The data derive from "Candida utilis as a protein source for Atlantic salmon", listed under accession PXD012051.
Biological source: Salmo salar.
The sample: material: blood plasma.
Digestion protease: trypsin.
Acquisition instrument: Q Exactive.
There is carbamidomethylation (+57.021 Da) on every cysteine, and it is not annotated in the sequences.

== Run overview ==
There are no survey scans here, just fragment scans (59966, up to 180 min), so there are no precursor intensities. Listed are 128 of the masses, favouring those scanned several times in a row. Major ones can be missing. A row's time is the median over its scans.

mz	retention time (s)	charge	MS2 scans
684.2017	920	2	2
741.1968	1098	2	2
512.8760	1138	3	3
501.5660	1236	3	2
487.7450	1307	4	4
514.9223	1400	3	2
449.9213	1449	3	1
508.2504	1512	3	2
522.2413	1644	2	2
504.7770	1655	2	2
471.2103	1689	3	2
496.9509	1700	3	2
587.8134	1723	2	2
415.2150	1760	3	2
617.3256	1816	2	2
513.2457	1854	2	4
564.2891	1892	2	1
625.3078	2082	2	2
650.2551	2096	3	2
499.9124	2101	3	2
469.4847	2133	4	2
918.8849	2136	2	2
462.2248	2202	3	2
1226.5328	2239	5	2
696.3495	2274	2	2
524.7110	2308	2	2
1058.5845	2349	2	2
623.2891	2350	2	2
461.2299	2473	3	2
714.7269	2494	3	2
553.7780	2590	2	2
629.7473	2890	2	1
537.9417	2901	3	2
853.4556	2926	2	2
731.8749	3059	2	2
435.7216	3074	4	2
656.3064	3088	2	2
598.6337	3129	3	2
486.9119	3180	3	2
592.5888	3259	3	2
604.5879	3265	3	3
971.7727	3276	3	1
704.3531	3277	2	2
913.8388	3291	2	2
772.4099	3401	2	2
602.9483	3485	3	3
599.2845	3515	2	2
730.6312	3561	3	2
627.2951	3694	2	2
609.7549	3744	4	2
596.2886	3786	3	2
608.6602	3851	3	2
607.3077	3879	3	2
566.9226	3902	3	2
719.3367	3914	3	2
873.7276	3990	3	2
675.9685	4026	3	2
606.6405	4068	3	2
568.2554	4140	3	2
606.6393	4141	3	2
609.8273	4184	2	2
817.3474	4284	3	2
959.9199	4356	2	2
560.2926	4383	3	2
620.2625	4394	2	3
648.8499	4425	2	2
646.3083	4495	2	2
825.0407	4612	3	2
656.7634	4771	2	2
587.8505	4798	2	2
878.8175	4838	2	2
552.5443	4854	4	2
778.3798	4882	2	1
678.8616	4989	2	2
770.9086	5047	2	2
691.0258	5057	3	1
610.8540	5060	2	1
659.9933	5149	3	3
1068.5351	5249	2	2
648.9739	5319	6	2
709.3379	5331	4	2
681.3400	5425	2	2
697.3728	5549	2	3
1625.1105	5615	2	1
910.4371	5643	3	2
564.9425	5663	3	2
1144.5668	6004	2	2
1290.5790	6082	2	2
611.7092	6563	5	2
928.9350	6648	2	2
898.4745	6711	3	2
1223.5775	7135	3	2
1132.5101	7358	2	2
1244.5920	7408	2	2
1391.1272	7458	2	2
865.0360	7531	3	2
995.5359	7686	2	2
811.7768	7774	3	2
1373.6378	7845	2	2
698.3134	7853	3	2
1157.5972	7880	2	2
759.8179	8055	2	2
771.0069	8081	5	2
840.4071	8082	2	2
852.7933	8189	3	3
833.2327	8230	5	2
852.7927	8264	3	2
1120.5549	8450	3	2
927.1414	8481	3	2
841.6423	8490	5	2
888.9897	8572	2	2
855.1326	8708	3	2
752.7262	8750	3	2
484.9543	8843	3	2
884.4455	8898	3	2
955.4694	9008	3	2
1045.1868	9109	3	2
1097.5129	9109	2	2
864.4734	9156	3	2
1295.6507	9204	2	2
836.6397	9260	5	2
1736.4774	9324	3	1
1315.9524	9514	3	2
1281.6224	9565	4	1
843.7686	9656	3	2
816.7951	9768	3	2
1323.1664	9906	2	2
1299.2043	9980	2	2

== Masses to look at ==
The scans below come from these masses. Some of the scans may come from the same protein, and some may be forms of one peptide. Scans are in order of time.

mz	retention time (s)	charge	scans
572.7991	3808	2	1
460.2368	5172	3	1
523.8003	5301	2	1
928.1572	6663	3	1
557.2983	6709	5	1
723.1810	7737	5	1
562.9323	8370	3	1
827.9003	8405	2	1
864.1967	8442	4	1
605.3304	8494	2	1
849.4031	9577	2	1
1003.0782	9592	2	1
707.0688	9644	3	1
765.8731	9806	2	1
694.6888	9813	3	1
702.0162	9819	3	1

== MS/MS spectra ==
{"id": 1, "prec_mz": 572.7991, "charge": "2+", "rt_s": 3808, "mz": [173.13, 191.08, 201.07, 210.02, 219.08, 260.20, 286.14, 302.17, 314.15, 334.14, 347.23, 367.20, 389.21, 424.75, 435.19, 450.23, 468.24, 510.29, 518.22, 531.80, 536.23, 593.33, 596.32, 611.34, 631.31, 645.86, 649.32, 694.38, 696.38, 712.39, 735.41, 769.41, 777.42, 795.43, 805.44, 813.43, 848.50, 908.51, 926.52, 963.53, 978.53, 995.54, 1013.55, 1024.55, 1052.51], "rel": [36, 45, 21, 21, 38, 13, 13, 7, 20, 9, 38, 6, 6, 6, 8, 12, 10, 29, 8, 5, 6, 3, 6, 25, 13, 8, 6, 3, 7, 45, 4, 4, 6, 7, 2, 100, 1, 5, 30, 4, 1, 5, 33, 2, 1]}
Top hit: MSITTTYSLK
Confidence: 0.99
Annotated peaks: 260.20 is y2, 347.23 is y3, 510.29 is y4, 611.34 is y5, 712.39 is y6, 813.43 is y7, 926.52 is y8, 1013.55 is y9, 219.08 is b2, 593.33 is y5-H2O, 694.38 is y6-H2O, 795.43 is y7-H2O, 908.51 is y8-H2O, 995.54 is y9-H2O, 201.07 is b2-H2O, 314.15 is b3-H2O, 191.08 is a2, 302.17 is int SIT

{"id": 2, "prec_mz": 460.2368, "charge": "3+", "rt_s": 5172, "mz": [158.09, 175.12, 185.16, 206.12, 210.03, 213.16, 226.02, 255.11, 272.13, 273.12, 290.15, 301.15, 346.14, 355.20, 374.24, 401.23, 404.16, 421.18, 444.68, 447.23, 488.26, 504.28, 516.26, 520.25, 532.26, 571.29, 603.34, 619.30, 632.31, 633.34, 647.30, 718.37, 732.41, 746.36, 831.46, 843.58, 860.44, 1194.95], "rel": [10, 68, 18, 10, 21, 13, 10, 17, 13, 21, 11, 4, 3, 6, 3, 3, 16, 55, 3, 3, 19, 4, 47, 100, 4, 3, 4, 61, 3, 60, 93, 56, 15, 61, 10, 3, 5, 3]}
Top hit: DRPFMVIVMDR
Confidence: 0.99
Annotated peaks: 175.12 is y1, 290.15 is y2, 421.18 is y3, 520.25 is y4, 633.34 is y5, 732.41 is y6, 272.13 is b2, 516.26 is b4, 647.30 is b5, 746.36 is b6, 158.09 is y1-NH3, 273.12 is y2-NH3, 404.16 is y3-NH3, 255.11 is b2-NH3, 488.26 is a4, 619.30 is a5, 718.37 is a6, 185.16 is int VI-CO, 213.16 is int VI, 346.14 is int VMD, 401.23 is int RPF

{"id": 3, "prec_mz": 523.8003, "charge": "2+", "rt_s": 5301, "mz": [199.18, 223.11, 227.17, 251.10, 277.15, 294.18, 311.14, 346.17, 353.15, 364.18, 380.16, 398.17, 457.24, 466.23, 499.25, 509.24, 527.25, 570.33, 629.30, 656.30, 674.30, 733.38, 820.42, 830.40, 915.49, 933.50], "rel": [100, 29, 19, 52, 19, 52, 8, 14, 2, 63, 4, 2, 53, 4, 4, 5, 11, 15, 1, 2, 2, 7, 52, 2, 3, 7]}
Top hit: LLSYIYFK
Confidence: 0.99
Annotated peaks: 294.18 is y2, 457.24 is y3, 570.33 is y4, 733.38 is y5, 820.42 is y6, 933.50 is y7, 227.17 is b2, 277.15 is y2-NH3, 915.49 is y7-H2O, 199.18 is a2, 223.11 is int SY-CO, 251.10 is int SY, 311.14 is int YF, 346.17 is int LSY-H2O, 364.18 is int LSY, 527.25 is int SYIY

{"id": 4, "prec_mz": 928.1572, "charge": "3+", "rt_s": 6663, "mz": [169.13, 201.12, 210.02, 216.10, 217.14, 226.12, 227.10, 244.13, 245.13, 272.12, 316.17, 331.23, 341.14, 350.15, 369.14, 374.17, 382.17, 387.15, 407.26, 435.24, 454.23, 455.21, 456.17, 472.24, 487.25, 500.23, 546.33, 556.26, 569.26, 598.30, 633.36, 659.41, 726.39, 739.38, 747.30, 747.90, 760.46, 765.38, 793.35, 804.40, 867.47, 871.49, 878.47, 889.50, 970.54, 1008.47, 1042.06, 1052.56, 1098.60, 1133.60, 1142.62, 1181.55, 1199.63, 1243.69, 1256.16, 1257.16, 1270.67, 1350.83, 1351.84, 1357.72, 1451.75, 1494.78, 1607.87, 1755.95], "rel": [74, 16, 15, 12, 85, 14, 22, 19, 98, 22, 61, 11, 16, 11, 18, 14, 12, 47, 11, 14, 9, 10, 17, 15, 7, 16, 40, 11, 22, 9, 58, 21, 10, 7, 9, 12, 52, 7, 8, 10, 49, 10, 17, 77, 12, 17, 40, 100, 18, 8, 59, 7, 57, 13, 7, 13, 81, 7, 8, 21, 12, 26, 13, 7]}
Top hit: N(deam)GVDLSIGSALFLHNTFKPHPEFLK
Confidence: 0.95
Annotated peaks: 407.26 is y3, 633.36 is y5, 867.47 is y7, 1357.72 is y11, 1494.78 is y12, 747.90 is y12²⁺, 1607.87 is y13, 1042.06 is y18²⁺, 1098.60 is y19²⁺, 1256.16 is y22²⁺, 272.12 is b3, 387.15 is b4, 500.23 is b5, 1133.60 is y20-NH3²⁺, 369.14 is b4-H2O, 569.26 is b6-H2O, 1270.67 is b13-H2O, 244.13 is a3, 472.24 is a5, 216.10 is int GSA, 374.17 is int PEF, 487.25 is int PEFL

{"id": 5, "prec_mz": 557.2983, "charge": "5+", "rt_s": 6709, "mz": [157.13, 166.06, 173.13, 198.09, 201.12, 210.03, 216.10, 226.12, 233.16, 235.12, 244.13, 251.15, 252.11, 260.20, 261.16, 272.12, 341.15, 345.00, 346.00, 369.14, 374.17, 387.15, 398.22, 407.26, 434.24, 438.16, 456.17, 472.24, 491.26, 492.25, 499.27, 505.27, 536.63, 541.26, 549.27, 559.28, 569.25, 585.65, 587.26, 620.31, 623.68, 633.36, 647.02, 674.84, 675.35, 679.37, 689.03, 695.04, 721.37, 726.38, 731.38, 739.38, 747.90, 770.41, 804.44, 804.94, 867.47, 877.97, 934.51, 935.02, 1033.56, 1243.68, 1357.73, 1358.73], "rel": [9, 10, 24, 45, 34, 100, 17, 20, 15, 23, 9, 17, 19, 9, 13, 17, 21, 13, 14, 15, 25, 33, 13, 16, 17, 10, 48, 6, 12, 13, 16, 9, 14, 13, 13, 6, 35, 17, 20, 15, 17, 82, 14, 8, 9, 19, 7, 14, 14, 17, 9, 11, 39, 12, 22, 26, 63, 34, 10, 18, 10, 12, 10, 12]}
The same neutral mass as scan 4, in a different charge state. The peaks in common include scan 4's b3, b4, y3, y5, y7, y11 and y12²⁺.
Top hit: N(deam)GVDLSIGSALFLHNTFKPHPEFLK
Confidence: 0.95
Annotated peaks: 260.20 is y2, 407.26 is y3, 633.36 is y5, 770.41 is y6, 867.47 is y7, 434.24 is y7²⁺, 1243.68 is y10, 1357.73 is y11, 679.37 is y11²⁺, 747.90 is y12²⁺, 804.44 is y13²⁺, 536.63 is y13³⁺, 877.97 is y14²⁺, 585.65 is y14³⁺, 934.51 is y15²⁺, 647.02 is y16³⁺, 695.04 is y18³⁺, 272.12 is b3, 387.15 is b4, 587.26 is b6, 1033.56 is y18-NH3²⁺, 369.14 is b4-H2O, 569.25 is b6-H2O, 244.13 is a3, 173.13 is int LS-CO, 198.09 is int NT-H2O, 201.12 is int LS, 216.10 is int NT, 233.16 is int LF-CO, 235.12 is int PH, 251.15 is int LH, 252.11 is int HN, 261.16 is int LF, 374.17 is int PEF, 398.22 is int FLH, 721.37 is int PHPEFL, 804.94 is y13²⁺ M+1, 1358.73 is y11 M+1

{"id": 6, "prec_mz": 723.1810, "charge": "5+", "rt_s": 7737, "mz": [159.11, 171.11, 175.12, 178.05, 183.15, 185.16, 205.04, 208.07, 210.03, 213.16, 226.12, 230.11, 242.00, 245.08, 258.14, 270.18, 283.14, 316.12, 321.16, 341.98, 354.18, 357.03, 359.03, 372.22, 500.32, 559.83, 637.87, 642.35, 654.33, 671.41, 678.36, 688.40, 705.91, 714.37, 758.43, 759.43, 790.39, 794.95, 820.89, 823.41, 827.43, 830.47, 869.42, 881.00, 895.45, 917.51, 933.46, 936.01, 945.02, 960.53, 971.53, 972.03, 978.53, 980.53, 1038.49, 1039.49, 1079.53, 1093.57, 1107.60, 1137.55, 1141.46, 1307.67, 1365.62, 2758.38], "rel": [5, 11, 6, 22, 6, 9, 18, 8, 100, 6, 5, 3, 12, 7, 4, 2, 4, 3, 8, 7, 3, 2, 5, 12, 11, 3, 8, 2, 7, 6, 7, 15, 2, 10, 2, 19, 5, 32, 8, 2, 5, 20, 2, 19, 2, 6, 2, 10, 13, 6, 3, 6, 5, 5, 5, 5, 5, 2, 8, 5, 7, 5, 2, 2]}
Top hit: VAVSEVAHQASLDVDEAGATAAAATGVVLMPLSFRR picked at isotope +2
Confidence: 0.90
Annotated peaks: 175.12 is y1, 559.83 is y9²⁺, 637.87 is y11²⁺, 688.40 is y12²⁺, 759.43 is y14²⁺, 794.95 is y15²⁺, 830.47 is y16²⁺, 881.00 is y17²⁺, 945.02 is y19²⁺, 171.11 is b2, 270.18 is b3, 1079.53 is b11, 1307.67 is b13, 654.33 is b13²⁺, 758.43 is y6-NH3, 936.01 is y19-H2O²⁺, 971.53 is y20-H2O²⁺, 972.03 is y20-NH3²⁺, 1093.57 is y22-H2O²⁺, 1038.49 is b22-NH3²⁺, 230.11 is int GAT, 258.14 is int AVS, 316.12 is int DEA

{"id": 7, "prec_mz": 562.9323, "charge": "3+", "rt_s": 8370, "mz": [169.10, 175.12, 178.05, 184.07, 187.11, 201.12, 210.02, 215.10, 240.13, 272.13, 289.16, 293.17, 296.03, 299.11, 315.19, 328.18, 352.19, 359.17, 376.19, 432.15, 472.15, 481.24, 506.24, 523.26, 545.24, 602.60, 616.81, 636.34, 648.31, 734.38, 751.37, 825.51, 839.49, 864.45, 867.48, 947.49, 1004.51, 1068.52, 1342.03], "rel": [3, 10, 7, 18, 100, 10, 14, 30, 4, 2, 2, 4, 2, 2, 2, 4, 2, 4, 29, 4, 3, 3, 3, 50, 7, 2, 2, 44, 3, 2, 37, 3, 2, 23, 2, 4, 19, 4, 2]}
Top hit: DVLSGM(ox)GM(ox)LDIFSNR
Confidence: 0.99
Annotated peaks: 175.12 is y1, 289.16 is y2, 376.19 is y3, 523.26 is y4, 636.34 is y5, 751.37 is y6, 864.45 is y7, 1068.52 is y9, 215.10 is b2, 328.18 is b3, 272.13 is y2-NH3, 359.17 is y3-NH3, 506.24 is y4-NH3, 947.49 is y8-CH4SO, 1004.51 is y9-CH4SO, 187.11 is a2, 201.12 is int LS

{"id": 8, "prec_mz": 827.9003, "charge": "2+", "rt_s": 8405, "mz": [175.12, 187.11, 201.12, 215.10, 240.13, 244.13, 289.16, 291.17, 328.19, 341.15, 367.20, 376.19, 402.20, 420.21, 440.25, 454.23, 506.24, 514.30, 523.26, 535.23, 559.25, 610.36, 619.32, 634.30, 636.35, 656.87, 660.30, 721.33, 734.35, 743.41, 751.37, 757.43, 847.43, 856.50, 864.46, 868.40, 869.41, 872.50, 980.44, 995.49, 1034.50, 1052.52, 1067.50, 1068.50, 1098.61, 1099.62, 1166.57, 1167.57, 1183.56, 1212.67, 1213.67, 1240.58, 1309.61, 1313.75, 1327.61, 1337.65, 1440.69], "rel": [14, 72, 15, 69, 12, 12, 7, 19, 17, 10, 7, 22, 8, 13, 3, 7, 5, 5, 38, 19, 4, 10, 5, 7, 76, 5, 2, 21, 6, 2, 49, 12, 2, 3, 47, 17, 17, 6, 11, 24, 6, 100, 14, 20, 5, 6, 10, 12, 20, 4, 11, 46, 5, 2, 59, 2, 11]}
Compared with scan 7, this peptide measures about 31.99 Da lighter. Shared peaks include that scan's b3, y1, y2, y3, y4, y5, y6 and y7.
Top hit: DVLSGMGMLDIFSNR
Confidence: 0.99
Annotated peaks: 175.12 is y1, 289.16 is y2, 376.19 is y3, 523.26 is y4, 636.35 is y5, 751.37 is y6, 864.46 is y7, 995.49 is y8, 1052.52 is y9, 1183.56 is y10, 1240.58 is y11, 1327.61 is y12, 1440.69 is y13, 215.10 is b2, 328.19 is b3, 660.30 is b7, 506.24 is y4-NH3, 619.32 is y5-NH3, 734.35 is y6-NH3, 847.43 is y7-NH3, 1034.50 is y9-H2O, 454.23 is b5-H2O, 187.11 is a2, 201.12 is int LS
Probably mixed in: KDPVGLFLLDNVVAQFSVDESGK/3 at m/z 826.44, with 244.13 is b2, 291.17 is y3, 420.21 is y4, 440.25 is b4, 535.23 is y5, 634.30 is y6, 721.33 is y7, 757.43 is b7, 868.40 is y8, 1067.50 is y10, 1166.57 is y11, 1212.67 is b11

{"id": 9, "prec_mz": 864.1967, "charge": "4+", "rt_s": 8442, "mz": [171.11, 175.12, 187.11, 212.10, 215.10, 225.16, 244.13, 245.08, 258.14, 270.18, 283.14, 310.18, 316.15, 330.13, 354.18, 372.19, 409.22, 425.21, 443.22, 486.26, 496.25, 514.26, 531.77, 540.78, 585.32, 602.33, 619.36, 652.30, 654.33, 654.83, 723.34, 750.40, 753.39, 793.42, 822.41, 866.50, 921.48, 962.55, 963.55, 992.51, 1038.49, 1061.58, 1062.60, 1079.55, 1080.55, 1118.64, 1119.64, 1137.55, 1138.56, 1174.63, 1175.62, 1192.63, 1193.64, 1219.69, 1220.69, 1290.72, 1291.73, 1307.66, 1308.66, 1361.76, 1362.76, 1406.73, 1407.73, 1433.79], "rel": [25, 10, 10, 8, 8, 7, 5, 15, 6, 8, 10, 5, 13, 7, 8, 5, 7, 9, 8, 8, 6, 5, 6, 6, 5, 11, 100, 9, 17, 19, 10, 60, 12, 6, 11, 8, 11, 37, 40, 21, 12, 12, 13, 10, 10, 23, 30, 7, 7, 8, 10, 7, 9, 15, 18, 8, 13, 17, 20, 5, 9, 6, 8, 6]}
Top hit: VAVSEVAHQASLDVDEAGATAAAATGVVLMPLSFR
Confidence: 0.99
Annotated peaks: 175.12 is y1, 409.22 is y3, 619.36 is y5, 310.18 is y5²⁺, 750.40 is y6, 962.55 is y8, 1118.64 is y10, 1219.69 is y11, 1290.72 is y12, 1361.76 is y13, 171.11 is b2, 270.18 is b3, 486.26 is b5, 793.42 is b8, 921.48 is b9, 992.51 is b10, 1079.55 is b11, 1192.63 is b12, 1307.66 is b13, 654.33 is b13²⁺, 1406.73 is b14, 602.33 is y5-NH3, 1174.63 is b12-H2O, 187.11 is int VS, 215.10 is int DV, 244.13 is int ATA, 245.08 is int DE, 258.14 is int AVS, 316.15 is int VSE, 330.13 is int DVD, 654.83 is b13²⁺ M+1, 963.55 is y8 M+1, 1080.55 is b11 M+1, 1119.64 is y10 M+1, 1175.62 is b12-H2O M+1, 1193.64 is b12 M+1, 1220.69 is y11 M+1, 1308.66 is b13 M+1, 1407.73 is b14 M+1

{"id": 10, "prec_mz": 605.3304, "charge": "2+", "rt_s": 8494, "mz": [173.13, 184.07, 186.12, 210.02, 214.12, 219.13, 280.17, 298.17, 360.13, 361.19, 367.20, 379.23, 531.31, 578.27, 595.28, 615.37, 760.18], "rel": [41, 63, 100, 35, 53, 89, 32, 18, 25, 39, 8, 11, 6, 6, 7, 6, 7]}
Top hit: NVFFSPLSVSL
Confidence: 0.75
Annotated peaks: 219.13 is y2, 615.37 is y6, 214.12 is b2, 361.19 is b3, 595.28 is b5, 186.12 is a2, 280.17 is int SPL-H2O, 298.17 is int SPL

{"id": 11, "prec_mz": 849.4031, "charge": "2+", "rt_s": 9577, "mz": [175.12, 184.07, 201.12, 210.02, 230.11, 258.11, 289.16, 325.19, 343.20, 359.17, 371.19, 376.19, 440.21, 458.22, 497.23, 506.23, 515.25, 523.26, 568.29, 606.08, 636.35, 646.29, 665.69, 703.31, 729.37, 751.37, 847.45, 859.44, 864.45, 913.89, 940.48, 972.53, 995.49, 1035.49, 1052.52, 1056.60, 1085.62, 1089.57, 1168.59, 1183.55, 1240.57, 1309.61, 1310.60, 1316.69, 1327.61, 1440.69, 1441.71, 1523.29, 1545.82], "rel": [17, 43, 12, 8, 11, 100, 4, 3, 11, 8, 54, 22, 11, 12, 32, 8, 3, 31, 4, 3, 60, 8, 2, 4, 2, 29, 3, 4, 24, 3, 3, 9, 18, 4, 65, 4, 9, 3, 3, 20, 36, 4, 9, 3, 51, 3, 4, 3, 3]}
Against scan 8, this peptide measures about 43.01 Da heavier. Recurring here: scan 8's y6, y7, y8, y9, y10, y11, y12 and y13. Moved by the same mass: scan 8's b2 to 258.11, b3 to 371.19, b7 to 703.31.
Top hit: (carb)-DVLSGMGMLDIFSNR
Confidence: 0.90
Annotated peaks: 175.12 is y1, 289.16 is y2, 376.19 is y3, 523.26 is y4, 636.35 is y5, 751.37 is y6, 864.45 is y7, 995.49 is y8, 1052.52 is y9, 1183.55 is y10, 1240.57 is y11, 1327.61 is y12, 1440.69 is y13, 258.11 is b2, 371.19 is b3, 458.22 is b4, 515.25 is b5, 646.29 is b6, 703.31 is b7, 359.17 is y3-NH3, 506.23 is y4-NH3, 1035.49 is y9-NH3, 1309.61 is y12-H2O, 1310.60 is y12-NH3, 440.21 is b4-H2O, 497.23 is b5-H2O, 230.11 is a2, 343.20 is a3, 201.12 is int LS

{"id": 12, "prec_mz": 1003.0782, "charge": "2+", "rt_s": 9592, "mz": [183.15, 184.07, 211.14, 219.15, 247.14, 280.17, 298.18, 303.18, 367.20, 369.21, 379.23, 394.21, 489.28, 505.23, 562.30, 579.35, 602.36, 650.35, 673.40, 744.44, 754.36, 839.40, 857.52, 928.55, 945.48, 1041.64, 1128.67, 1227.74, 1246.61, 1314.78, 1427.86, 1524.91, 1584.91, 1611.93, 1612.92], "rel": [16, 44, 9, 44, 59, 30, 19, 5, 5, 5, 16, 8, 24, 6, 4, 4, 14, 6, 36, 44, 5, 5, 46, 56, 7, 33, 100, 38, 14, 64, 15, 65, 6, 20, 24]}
Top hit: VFFSPLSVSLALAALSVGAR
Confidence: 0.99
Annotated peaks: 303.18 is y3, 489.28 is y5, 602.36 is y6, 673.40 is y7, 744.44 is y8, 857.52 is y9, 928.55 is y10, 1041.64 is y11, 1128.67 is y12, 1227.74 is y13, 1314.78 is y14, 1427.86 is y15, 1524.91 is y16, 1611.93 is y17, 247.14 is b2, 394.21 is b3, 219.15 is a2, 183.15 is int PL-CO, 211.14 is int PL, 280.17 is int SPL-H2O, 298.18 is int SPL, 1612.92 is y17 M+1

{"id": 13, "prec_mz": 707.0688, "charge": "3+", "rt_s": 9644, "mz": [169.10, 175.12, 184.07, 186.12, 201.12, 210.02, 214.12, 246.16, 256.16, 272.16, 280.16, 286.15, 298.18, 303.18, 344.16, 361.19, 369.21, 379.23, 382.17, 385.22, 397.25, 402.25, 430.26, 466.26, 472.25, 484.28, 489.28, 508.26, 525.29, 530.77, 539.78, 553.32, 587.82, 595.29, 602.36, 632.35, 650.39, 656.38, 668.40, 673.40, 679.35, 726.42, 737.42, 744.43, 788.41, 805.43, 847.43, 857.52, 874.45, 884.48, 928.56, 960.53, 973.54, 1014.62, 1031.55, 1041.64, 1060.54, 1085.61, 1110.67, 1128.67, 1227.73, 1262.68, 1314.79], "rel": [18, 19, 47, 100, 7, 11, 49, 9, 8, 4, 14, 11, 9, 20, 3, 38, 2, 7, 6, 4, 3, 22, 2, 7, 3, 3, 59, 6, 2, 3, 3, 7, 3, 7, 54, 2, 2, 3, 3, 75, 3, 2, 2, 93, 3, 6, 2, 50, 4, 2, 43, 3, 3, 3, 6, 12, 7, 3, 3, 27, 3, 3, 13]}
Relative to scan 12, the neutral mass is about 114.04 Da heavier. Shared peaks include scan 12's y7, y8, y9, y10, y11, y12, y13 and y14. Moved by the same mass: that scan's b2 to 361.19 (b3 here), b3 to 508.26 (b4 here).
Top hit: NVFFSPLSVSLALAALSVGAR
Confidence: 0.99
Annotated peaks: 175.12 is y1, 246.16 is y2, 303.18 is y3, 402.25 is y4, 489.28 is y5, 602.36 is y6, 673.40 is y7, 744.43 is y8, 857.52 is y9, 928.56 is y10, 1041.64 is y11, 1128.67 is y12, 1227.73 is y13, 1314.79 is y14, 214.12 is b2, 361.19 is b3, 508.26 is b4, 595.29 is b5, 805.43 is b7, 1262.68 is b12, 286.15 is y3-NH3, 385.22 is y4-NH3, 472.25 is y5-NH3, 656.38 is y7-NH3, 726.42 is y8-H2O, 1110.67 is y12-H2O, 344.16 is b3-NH3, 874.45 is b8-H2O, 1060.54 is b10-H2O, 186.12 is a2, 201.12 is int LS, 256.16 is int ALA, 280.16 is int SPL-H2O, 298.18 is int SPL, 382.17 is int FFS, 484.28 is int PLSVS

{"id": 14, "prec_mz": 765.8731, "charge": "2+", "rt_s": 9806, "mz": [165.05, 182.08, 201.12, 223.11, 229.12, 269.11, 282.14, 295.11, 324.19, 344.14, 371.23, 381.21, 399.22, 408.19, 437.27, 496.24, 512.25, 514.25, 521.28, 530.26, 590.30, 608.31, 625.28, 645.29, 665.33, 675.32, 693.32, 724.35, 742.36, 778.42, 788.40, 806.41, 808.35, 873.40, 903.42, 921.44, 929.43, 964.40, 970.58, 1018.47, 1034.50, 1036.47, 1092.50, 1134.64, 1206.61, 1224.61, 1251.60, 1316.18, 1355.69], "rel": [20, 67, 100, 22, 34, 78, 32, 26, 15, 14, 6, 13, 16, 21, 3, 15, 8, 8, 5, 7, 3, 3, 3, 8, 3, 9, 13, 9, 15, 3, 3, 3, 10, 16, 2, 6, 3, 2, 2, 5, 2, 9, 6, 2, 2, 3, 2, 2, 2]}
Top hit: DLDPTTVMYLLSY
Confidence: 0.99
Annotated peaks: 182.08 is y1, 269.11 is y2, 229.12 is b2, 344.14 is b3, 742.36 is b7, 873.40 is b8, 625.28 is b6-H2O, 724.35 is b7-H2O, 201.12 is a2, 295.11 is int MY, 399.22 is int PTTV, 408.19 is int MYL, 530.26 is int PTTVM, 693.32 is int PTTVMY

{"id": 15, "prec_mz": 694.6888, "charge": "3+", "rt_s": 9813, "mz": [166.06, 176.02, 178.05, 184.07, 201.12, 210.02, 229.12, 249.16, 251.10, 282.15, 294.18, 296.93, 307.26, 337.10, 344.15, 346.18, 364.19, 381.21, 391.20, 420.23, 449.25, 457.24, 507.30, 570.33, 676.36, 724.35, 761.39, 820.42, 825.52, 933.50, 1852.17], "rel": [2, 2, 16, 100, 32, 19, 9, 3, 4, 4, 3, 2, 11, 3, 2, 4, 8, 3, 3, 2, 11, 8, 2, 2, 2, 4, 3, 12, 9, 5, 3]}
Against scan 14, this peptide measures about 551.31 Da heavier. The peaks in common include that scan's b2 and b3. Shifted by that mass: scan 14's y2 to 820.42 (y6 here).
Top hit: DLDPTTVMYLLSYIYFK
Confidence: 0.90
Annotated peaks: 294.18 is y2, 457.24 is y3, 570.33 is y4, 820.42 is y6, 933.50 is y7, 229.12 is b2, 344.15 is b3, 724.35 is b7-H2O, 201.12 is a2, 346.18 is int LSY-H2O, 364.19 is int LSY

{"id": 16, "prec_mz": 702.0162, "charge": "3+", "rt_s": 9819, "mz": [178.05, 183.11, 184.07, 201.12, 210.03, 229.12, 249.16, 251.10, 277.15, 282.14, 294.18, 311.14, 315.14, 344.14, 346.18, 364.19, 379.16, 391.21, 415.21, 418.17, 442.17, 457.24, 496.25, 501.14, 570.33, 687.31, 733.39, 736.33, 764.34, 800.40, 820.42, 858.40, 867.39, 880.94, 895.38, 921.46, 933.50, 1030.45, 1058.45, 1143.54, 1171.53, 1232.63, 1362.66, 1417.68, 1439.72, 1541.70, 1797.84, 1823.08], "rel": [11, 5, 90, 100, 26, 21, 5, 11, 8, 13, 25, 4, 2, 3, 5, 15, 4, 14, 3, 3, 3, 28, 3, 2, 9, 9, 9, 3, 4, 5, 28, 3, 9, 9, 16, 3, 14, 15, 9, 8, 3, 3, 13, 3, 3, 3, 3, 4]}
Top hit: unidentified

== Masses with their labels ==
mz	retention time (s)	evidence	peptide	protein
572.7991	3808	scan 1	MSITTTYSLK	Thyroxine-binding globulin (A0A1S3NL72)
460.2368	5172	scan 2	DRPFMVIVMDR	Thyroxine-binding globulin (A0A1S3NL72)
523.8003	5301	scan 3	LLSYIYFK	Thyroxine-binding globulin (A0A1S3NL72)
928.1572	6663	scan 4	N(deam)GVDLSIGSALFLHNTFKPHPEFLK	Thyroxine-binding globulin (A0A1S3NL72)
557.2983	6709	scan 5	N(deam)GVDLSIGSALFLHNTFKPHPEFLK	Thyroxine-binding globulin (A0A1S3NL72)
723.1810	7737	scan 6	VAVSEVAHQASLDVDEAGATAAAATGVVLMPLSFRR picked at isotope +2	Thyroxine-binding globulin (A0A1S3NL72)
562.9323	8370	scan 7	DVLSGM(ox)GM(ox)LDIFSNR	Thyroxine-binding globulin (A0A1S3NL72)
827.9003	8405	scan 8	DVLSGMGMLDIFSNR	Thyroxine-binding globulin (A0A1S3NL72)
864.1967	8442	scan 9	VAVSEVAHQASLDVDEAGATAAAATGVVLMPLSFR	Thyroxine-binding globulin (A0A1S3NL72)
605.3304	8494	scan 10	NVFFSPLSVSL (uncertain)	Thyroxine-binding globulin (A0A1S3NL72), if the peptide is right
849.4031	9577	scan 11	(carb)-DVLSGMGMLDIFSNR	Thyroxine-binding globulin (A0A1S3NL72)
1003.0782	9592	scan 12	VFFSPLSVSLALAALSVGAR	Thyroxine-binding globulin (A0A1S3NL72)
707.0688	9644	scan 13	NVFFSPLSVSLALAALSVGAR	Thyroxine-binding globulin (A0A1S3NL72)
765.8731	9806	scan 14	DLDPTTVMYLLSY	Thyroxine-binding globulin (A0A1S3NL72)
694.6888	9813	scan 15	DLDPTTVMYLLSYIYFK	Thyroxine-binding globulin (A0A1S3NL72)
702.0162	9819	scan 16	unknown	-

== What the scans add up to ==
- Scans 1, 2, 3, 4, 5, 6, 7, 8, 9, 11, 12, 13, 14 and 15: 11 peptides of Thyroxine-binding globulin (LOC106580072, A0A1S3NL72). These scans cover residues 93-113, 151-175, 218-234, 333-357, 369-404 and 411-421 of its 438 residues. Scan 10 may belong here too.